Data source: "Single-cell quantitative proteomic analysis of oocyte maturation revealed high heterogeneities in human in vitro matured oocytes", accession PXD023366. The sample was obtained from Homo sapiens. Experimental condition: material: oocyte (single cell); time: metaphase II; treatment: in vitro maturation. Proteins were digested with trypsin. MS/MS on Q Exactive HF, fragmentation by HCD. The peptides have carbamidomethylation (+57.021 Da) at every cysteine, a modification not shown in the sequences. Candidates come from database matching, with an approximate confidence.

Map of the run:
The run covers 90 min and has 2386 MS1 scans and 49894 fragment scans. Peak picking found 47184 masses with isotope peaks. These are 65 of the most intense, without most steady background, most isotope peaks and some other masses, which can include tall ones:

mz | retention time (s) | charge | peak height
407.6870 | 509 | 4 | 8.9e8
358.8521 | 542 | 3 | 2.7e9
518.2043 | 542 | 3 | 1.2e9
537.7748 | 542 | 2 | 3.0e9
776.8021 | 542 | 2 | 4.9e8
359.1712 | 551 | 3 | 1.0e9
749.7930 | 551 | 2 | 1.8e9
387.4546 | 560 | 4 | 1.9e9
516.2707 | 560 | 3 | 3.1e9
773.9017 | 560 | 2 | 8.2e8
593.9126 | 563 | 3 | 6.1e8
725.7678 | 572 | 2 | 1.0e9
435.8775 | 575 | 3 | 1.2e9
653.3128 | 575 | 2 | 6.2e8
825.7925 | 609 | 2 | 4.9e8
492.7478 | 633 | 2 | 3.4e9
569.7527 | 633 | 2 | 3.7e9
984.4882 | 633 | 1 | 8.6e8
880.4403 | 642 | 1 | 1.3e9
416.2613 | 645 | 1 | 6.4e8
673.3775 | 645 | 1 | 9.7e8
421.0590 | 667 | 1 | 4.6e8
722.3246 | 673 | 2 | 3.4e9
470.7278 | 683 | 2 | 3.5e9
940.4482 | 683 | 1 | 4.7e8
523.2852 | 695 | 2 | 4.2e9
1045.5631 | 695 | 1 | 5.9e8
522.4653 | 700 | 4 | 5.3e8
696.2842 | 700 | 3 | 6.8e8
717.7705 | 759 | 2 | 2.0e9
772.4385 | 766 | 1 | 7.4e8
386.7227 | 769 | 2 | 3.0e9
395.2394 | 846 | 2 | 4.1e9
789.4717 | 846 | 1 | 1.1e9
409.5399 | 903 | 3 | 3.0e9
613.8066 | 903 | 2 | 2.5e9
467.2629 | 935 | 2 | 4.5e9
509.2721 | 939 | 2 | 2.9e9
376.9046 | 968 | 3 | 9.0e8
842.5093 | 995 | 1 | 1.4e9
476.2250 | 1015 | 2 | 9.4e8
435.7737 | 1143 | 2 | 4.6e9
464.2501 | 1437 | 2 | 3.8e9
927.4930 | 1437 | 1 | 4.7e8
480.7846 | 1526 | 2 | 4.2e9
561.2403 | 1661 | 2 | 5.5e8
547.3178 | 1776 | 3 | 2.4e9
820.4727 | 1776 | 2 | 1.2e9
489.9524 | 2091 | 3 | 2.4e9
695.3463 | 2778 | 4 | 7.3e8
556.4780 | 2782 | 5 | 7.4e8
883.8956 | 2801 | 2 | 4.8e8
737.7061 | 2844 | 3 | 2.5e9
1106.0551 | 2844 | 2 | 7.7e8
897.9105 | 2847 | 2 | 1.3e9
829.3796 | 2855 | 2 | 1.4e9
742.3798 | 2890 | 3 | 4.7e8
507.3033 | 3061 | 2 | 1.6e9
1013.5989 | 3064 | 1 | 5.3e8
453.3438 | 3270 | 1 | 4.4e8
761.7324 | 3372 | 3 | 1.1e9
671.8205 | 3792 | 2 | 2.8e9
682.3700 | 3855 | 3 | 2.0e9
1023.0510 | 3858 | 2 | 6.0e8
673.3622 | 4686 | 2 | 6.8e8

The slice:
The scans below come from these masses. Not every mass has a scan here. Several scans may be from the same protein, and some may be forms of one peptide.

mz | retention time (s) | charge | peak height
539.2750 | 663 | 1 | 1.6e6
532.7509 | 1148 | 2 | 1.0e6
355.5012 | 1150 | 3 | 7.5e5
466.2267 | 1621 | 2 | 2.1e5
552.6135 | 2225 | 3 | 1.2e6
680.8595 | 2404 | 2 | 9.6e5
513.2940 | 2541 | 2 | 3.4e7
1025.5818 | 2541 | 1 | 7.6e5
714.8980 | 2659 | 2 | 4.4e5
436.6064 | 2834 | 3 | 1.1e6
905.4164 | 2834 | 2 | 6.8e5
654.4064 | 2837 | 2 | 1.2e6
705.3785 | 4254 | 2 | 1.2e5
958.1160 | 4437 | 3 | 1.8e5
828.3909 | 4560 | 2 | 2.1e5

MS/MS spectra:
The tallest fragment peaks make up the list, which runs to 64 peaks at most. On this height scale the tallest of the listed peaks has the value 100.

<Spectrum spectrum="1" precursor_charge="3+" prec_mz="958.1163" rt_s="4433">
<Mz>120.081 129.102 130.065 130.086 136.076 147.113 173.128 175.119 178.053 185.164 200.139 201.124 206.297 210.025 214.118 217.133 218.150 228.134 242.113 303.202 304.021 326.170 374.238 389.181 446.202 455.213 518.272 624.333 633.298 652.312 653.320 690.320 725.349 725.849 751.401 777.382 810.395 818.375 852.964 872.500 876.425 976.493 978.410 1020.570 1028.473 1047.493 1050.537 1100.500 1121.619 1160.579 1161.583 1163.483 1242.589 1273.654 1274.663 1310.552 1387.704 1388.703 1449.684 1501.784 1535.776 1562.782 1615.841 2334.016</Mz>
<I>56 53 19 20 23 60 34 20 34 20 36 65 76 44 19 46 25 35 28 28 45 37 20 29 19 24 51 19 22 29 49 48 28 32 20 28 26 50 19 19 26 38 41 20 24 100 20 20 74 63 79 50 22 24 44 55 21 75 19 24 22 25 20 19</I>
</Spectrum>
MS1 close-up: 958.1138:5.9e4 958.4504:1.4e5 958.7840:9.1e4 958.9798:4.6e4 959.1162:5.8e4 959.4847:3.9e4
Top candidate: SGPFGQVFRPDNFIFGQCGAGN[Deamidated]NWAK
Assignment confidence: strong
Peak assignments:
mz,ion
1047.493,b(19)-H2O^2
201.124,y(2)-NH3
147.113,y(1)
120.081,imm(F)
1310.552,y(12)
129.102,y(1)-H2O
518.272,y(4)
818.375,y(8)
1163.483,y(11)
690.320,y(6)
978.410,y(9)
976.493,b(9)
200.139,y(2)-H2O
725.849,b(13)^2 13C
389.181,b(4)
725.349,b(13)^2
242.113,b(3)
1562.782,b(14)
218.150,y(2)
633.298,y(5)
1242.589,y(22)^2
1100.500,y(19)^2
130.086,y(1)-NH3
1449.684,b(13)
446.202,b(5)
214.118,a(3)

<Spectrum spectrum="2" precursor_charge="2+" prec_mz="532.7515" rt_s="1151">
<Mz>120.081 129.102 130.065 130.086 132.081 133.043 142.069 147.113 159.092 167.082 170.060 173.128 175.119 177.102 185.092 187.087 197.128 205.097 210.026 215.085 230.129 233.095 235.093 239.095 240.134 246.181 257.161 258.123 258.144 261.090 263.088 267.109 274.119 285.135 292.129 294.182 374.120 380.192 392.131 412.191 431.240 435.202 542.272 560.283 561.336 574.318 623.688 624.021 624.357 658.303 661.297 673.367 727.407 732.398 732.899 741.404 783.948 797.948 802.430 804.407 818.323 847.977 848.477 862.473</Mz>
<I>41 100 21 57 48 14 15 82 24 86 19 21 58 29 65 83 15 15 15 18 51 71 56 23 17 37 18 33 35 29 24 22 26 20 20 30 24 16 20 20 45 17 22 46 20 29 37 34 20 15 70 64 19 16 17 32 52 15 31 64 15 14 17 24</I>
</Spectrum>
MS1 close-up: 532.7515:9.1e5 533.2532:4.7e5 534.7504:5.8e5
Top candidate: EMMLEHFK
Assignment confidence: very strong
Peak assignments:
mz,ion
129.102,y(1)-H2O
147.113,y(1)
233.095,a(2)
673.367,y(5)
804.407,y(6)
130.086,y(1)-NH3
560.283,y(4)
431.240,y(3)
120.081,imm(F)
294.182,y(2)
261.090,b(2)
374.120,b(3)-H2O
542.272,y(4)-H2O
392.131,b(3)
380.192,int. LEH

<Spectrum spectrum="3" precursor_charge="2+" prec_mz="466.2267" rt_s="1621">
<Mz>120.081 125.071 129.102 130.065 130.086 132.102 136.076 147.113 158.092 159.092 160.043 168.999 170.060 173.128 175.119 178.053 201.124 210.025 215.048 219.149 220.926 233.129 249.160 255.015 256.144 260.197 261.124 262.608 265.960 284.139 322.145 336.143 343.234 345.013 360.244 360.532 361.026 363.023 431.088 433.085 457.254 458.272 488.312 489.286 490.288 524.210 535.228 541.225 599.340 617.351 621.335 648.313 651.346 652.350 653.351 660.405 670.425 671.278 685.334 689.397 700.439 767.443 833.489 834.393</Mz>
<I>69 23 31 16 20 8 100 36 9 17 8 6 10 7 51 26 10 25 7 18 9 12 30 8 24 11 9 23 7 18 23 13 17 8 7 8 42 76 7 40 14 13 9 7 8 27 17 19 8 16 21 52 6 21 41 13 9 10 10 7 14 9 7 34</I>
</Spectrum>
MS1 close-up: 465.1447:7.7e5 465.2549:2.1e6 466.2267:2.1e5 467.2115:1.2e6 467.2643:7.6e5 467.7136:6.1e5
Top candidate: PWLNMDR
Assignment confidence: strong
Peak assignments:
mz,ion
648.313,y(5)
175.119,y(1)
834.393,y(6)
256.144,a(2)
284.139,b(2)
159.092,imm(W)
535.228,y(4)
158.092,y(1)-NH3

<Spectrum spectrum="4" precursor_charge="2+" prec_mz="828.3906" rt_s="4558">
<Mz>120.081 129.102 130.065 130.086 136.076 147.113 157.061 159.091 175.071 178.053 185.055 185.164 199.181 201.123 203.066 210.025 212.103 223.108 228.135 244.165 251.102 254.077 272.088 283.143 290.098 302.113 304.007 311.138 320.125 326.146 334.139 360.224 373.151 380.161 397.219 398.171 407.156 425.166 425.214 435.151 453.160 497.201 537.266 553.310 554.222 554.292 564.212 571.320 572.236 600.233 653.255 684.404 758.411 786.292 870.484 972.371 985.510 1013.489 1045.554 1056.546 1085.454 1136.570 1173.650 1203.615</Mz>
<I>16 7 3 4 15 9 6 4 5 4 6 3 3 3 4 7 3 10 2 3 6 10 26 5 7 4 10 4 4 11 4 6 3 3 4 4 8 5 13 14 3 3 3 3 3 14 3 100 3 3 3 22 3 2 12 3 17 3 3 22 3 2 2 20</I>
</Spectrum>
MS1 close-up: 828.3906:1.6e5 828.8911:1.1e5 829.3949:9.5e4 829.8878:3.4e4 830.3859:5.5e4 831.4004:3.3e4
Top candidate: N[Deamidated]SSYFADWLPNNVK
Assignment confidence: very strong
Peak assignments:
mz,ion
571.320,y(5)
272.088,b(3)-H2O
1056.546,y(9)
684.404,y(6)
1203.615,y(10)
985.510,y(8)
120.081,imm(F)
136.076,imm(Y)
554.292,y(5)-NH3
435.151,b(4)-H2O
425.214,int. PNNV
870.484,y(7)
326.146,int. PNN
223.108,int. SY-CO
147.113,y(1)
129.102,y(1)-H2O
290.098,b(3)
185.055,b(2)-H2O
360.224,y(3)
251.102,int. SY
425.166,a(4)
175.071,a(2)
283.143,int. YF-CO
334.139,int. FAD
203.066,b(2)
398.171,int. SYF
159.091,imm(W)
130.086,y(1)-NH3
311.138,int. YF
302.113,int. DW
373.151,int. ADW
572.236,a(5)
212.103,int. PN
453.160,b(4)
1085.454,b(9)
497.201,int. YFAD
600.233,b(5)
653.255,b(6)-H2O
972.371,b(8)
380.161,int. SYF-H2O
786.292,b(7)

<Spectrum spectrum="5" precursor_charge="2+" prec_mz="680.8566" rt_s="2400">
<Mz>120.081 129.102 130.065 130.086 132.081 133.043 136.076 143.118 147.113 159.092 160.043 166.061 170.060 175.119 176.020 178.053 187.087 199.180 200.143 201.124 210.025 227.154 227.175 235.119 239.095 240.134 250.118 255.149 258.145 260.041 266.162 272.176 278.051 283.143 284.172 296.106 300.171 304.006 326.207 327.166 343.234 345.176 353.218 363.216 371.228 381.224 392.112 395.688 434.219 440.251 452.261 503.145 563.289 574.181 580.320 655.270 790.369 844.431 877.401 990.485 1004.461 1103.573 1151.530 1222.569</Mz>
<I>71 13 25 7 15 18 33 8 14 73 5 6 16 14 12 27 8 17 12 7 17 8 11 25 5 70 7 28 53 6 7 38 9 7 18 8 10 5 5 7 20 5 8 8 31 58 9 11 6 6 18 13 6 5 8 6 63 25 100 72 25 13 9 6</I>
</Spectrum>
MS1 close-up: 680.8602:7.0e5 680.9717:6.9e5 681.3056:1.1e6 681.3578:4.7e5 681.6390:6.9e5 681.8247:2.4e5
Top candidate: GSIIISPCVVCR
Assignment confidence: very strong
Peak assignments:
mz,ion
877.401,y(7)
990.485,y(8)
240.134,b(3)-H2O
790.369,y(6)
258.145,b(3)
371.228,b(4)
343.234,a(4)
133.043,imm(C(cam))
175.119,y(1)
1103.573,y(9)
395.688,y(6)^2
353.218,b(4)-H2O
434.219,y(3)
Likely interfering peptide: WLQDEM[Oxidation]AFCYTQAPHK (3+, m/z 680.97): y(1) 147.113, y(2) 284.172, b(2) 300.171, y(3) 381.224, y(4) 452.261, y(5) 580.320, y(7) 844.431, y(8) 1004.461, y(9) 1151.530, y(10) 1222.569

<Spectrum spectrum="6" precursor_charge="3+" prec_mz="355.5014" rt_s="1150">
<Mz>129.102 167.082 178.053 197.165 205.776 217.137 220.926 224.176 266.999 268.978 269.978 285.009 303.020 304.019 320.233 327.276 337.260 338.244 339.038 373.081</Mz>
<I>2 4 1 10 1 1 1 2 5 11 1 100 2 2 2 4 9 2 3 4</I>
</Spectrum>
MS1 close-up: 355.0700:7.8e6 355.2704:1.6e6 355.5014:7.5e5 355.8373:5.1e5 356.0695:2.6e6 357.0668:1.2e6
Top candidate: EMMLEHFK
Assignment confidence: weak
Peak assignments:
mz,ion
129.102,y(1)-H2O

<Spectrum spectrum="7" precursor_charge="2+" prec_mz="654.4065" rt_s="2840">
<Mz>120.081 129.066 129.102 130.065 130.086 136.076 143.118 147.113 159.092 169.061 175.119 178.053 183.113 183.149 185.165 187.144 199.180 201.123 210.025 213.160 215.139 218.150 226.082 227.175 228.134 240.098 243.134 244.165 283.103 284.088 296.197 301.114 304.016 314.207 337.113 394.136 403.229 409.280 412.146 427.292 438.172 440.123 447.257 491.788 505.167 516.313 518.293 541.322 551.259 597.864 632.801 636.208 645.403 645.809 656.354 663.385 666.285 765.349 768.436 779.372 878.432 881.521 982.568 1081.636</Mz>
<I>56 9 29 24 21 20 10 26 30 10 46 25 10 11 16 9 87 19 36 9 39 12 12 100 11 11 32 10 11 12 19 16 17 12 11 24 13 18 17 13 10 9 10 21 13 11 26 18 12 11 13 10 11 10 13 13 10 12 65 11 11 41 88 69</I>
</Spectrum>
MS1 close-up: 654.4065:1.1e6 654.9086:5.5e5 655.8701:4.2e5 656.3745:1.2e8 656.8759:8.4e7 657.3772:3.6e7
Top candidate: ILVTLLHTLER
Assignment confidence: very strong
Peak assignments:
mz,ion
227.175,b(2)
982.568,y(8)
199.180,a(2)
1081.636,y(9)
768.436,y(6)
175.119,y(1)
881.521,y(7)
215.139,int. TL
243.134,int. LE
518.293,y(4)
491.788,y(8)^2
296.197,int. LVT-H2O
201.123,int. VT
409.280,b(4)-H2O
541.322,y(9)^2
185.165,int. LV-CO
427.292,b(4)
314.207,int. LVT
645.403,precursor-H2O^2
597.864,y(10)^2
183.113,int. VT-H2O
187.144,int. TL-CO
213.160,int. LV

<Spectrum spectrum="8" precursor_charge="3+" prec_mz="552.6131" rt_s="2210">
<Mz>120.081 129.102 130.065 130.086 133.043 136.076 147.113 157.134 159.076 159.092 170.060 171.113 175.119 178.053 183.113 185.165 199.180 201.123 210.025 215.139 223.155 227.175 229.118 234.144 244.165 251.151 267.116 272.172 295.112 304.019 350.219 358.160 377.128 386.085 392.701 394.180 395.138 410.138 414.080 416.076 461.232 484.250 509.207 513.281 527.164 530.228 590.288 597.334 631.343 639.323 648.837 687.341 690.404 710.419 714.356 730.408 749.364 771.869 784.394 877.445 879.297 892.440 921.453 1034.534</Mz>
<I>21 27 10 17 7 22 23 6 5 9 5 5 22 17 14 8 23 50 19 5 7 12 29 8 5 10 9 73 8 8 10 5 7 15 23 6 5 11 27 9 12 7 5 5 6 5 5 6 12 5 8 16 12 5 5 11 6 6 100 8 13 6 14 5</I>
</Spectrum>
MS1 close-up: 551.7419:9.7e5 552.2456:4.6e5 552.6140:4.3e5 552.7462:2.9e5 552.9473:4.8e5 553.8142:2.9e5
Top candidate: LDMYVLHPPSAGAER
Assignment confidence: very strong
Peak assignments:
mz,ion
784.394,y(8)
201.123,a(2)
229.118,b(2)
392.701,y(8)^2
136.076,imm(Y)
175.119,y(1)
687.341,y(7)
921.453,y(9)
461.232,y(9)^2
410.138,int. DMY
350.219,int. VLH
648.837,y(12)^2
394.180,int. MYV
771.869,y(14)^2
509.207,int. DMYV
714.356,y(13)^2
513.281,int. YVLH
1034.534,y(10)
590.288,y(6)

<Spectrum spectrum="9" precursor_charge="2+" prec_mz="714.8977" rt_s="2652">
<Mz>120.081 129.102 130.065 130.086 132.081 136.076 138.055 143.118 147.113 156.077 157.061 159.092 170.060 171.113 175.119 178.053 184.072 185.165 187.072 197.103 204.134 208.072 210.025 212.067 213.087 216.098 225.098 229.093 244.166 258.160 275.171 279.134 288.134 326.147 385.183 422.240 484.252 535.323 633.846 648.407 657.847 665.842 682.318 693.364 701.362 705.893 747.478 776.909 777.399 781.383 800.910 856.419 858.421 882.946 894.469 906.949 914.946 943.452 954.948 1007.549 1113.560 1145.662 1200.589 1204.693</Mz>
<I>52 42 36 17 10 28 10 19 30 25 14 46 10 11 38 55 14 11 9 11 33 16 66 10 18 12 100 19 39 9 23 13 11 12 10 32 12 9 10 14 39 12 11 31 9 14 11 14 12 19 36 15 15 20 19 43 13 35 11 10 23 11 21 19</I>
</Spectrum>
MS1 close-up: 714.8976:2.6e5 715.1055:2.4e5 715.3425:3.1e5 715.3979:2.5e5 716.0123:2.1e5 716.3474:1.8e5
Top candidate: SHTDQLVLIFAGK
Assignment confidence: very strong
Peak assignments:
mz,ion
225.098,b(2)
120.081,imm(F)
129.102,y(1)-H2O
204.134,y(2)
422.240,y(4)
147.113,y(1)
275.171,y(3)
781.383,b(7)
1204.693,y(11)
894.469,b(8)
130.086,y(1)-NH3
648.407,y(6)
705.893,precursor-H2O^2
326.147,b(3)
682.318,b(6)
197.103,a(2)
747.478,y(7)
1007.549,b(9)
535.323,y(5)

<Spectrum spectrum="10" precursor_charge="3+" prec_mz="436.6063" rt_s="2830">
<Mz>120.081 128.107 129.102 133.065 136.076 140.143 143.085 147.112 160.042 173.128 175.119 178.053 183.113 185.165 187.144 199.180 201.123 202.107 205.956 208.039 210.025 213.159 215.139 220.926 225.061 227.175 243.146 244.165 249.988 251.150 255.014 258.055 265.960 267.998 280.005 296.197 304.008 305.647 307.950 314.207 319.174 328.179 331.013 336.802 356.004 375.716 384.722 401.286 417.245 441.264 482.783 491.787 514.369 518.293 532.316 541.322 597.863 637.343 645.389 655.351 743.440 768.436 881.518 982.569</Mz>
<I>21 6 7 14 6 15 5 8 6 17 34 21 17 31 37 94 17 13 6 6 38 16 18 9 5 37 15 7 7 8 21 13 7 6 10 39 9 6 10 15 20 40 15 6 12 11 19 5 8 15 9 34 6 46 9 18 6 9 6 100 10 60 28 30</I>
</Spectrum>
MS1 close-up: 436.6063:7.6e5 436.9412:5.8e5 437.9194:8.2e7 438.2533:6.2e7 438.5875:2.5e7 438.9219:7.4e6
The same neutral mass as scan 7, in a different charge state and at about the same time. Shared peaks include that scan's y(1), y(4), y(6), y(7), y(8), y(8)^2, y(9)^2 and y(10)^2.
Top candidate: ILVTLLHTLER
Assignment confidence: very strong
Peak assignments:
mz,ion
655.351,y(5)
199.180,a(2)
768.436,y(6)
518.293,y(4)
328.179,y(5)^2
296.197,int. LVT-H2O
227.175,b(2)
187.144,int. TL-CO
491.787,y(8)^2
175.119,y(1)
185.165,int. LV-CO
982.569,y(8)
881.518,y(7)
319.174,y(5)-H2O^2
384.722,y(6)^2
541.322,y(9)^2
215.139,int. TL
183.113,int. VT-H2O
201.123,int. VT
173.128,int. VT-CO
213.159,int. LV
314.207,int. LVT
441.264,y(7)^2
375.716,y(6)-H2O^2
532.316,y(9)-H2O^2
637.343,y(5)-H2O
482.783,y(8)-H2O^2
417.245,y(3)
251.150,int. LH
597.863,y(10)^2

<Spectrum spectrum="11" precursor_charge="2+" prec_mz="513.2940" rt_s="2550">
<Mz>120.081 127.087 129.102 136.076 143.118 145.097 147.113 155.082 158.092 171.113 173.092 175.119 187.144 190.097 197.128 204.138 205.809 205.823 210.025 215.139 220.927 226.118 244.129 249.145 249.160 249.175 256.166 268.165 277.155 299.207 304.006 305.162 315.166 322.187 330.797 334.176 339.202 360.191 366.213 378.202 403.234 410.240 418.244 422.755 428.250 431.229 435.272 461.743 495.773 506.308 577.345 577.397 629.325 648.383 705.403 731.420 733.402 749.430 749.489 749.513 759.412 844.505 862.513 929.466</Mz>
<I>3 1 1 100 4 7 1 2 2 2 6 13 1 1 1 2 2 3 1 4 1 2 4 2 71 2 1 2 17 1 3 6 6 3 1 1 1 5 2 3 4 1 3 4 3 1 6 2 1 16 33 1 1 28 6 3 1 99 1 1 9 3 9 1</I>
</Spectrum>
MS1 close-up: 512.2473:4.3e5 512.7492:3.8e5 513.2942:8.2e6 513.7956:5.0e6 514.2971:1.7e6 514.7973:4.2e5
Top candidate: YLTAAAIFR
Assignment confidence: very strong
Peak assignments:
mz,ion
136.076,imm(Y)
749.430,y(7)
249.160,a(2)
577.345,y(5)
648.383,y(6)
277.155,b(2)
506.308,y(4)
175.119,y(1)
862.513,y(8)
145.097,int. TA-CO
315.166,int. TAAA
435.272,y(3)
173.092,int. TA
305.162,y(2)-NH3
360.191,b(3)-H2O
244.129,int. TAA
422.755,y(8)-H2O^2
403.234,int. AAIF
215.139,int. LT
322.187,y(2)
731.420,y(7)-H2O
844.505,y(8)-H2O
120.081,imm(F)
378.202,b(3)
418.244,y(3)-NH3
155.082,int. TA-H2O
226.118,int. TAA-H2O
366.213,y(7)-H2O^2
158.092,y(1)-NH3
431.229,b(4)-H2O
256.166,int. AAI
187.144,int. LT-CO
197.128,int. LT-H2O

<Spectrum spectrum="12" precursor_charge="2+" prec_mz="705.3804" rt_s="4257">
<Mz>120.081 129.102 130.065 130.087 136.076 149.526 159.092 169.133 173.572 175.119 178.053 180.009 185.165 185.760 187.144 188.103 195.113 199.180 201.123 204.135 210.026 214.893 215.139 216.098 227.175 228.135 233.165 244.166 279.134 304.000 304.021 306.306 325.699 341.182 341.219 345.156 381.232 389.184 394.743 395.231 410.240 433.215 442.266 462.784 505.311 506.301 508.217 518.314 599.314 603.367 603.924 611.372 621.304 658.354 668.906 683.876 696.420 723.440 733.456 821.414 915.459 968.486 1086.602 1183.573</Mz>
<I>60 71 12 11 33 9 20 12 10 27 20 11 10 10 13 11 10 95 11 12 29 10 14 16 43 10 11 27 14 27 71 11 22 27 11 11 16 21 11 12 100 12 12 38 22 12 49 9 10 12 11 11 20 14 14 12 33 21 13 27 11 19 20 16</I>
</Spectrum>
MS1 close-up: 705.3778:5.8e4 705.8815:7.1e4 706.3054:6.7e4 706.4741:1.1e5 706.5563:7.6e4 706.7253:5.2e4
Top candidate: IINTFSILPS[Phospho]PK
Assignment confidence: very strong
Peak assignments:
mz,ion
410.240,y(4)-H3PO4
199.180,a(2)
129.102,y(1)-H2O
120.081,imm(F)
508.217,y(4)
227.175,b(2)
821.414,y(7)
244.166,y(2)
723.440,y(7)-H3PO4
621.304,y(5)
968.486,y(8)
1183.573,y(10)
658.354,b(6)-H2O
442.266,b(4)
341.219,b(3)
130.087,y(1)-NH3

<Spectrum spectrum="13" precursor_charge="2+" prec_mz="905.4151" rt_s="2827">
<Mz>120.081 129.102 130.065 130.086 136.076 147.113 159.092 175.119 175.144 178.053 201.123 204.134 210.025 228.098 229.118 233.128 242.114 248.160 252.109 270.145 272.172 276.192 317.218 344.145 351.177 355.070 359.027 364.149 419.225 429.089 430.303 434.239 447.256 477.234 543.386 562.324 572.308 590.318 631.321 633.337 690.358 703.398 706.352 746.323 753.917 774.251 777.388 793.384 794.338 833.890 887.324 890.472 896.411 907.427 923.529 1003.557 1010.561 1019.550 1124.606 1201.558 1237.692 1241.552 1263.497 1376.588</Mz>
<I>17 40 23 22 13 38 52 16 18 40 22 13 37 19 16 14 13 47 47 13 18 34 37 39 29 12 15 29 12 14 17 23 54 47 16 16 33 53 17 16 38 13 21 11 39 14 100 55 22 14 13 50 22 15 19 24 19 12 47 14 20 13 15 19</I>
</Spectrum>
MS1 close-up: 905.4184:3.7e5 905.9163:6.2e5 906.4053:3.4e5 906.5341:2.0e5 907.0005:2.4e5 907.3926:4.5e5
Top candidate: SGPYGFHEMQELWTK
Assignment confidence: very strong
Peak assignments:
mz,ion
159.092,imm(W)
248.160,y(2)
129.102,y(1)-H2O
147.113,y(1)
434.239,y(3)
896.411,precursor-H2O^2
130.086,y(1)-NH3
1376.588,b(12)
120.081,imm(F)
1263.497,b(11)
1201.558,y(9)
242.114,b(3)
136.076,imm(Y)
746.323,b(7)

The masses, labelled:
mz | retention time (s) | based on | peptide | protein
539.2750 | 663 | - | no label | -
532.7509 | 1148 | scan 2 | EMMLEHFK | DNAJC13
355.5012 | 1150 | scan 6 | EMMLEHFK (uncertain) | DNAJC13, if the peptide is right
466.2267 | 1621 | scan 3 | PWLNMDR | BCAT2
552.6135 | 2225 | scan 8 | LDMYVLHPPSAGAER | MAP1S
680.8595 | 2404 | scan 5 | GSIIISPCVVCR | DNAJA3
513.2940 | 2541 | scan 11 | YLTAAAIFR | TUBB8
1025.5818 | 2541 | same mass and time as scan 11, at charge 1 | YLTAAAIFR | TUBB8
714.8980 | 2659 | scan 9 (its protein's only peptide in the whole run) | SHTDQLVLIFAGK | UBQLN1 (rests on one peptide)
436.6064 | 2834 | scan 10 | ILVTLLHTLER | ACAT2
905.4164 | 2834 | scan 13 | SGPYGFHEMQELWTK | DNAJC13
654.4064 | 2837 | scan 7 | ILVTLLHTLER | ACAT2
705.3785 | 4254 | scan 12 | IINTFSILPS[Phospho]PK | TUBB8 (or a close relative)
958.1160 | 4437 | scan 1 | SGPFGQVFRPDNFIFGQCGAGN[Deamidated]NWAK | TUBB8
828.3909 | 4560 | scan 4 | N[Deamidated]SSYFADWLPNNVK | TUBB8

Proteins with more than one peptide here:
- Scans 1, 4, 11 and 12: 4 peptides of Tubulin beta-8 chain (TUBB8, Q3ZCM7). These scans cover residues 78-103, 163-174, 310-318 and 337-350 of its 444 residues. 1 of the peptides could also come from a close relative.
- Scans 2 and 13: 2 peptides of DnaJ homolog subfamily C member 13 (DNAJC13, O75165). These scans cover residues 986-1000 and 1944-1951 of its 2243 residues. Scan 6 may belong here too.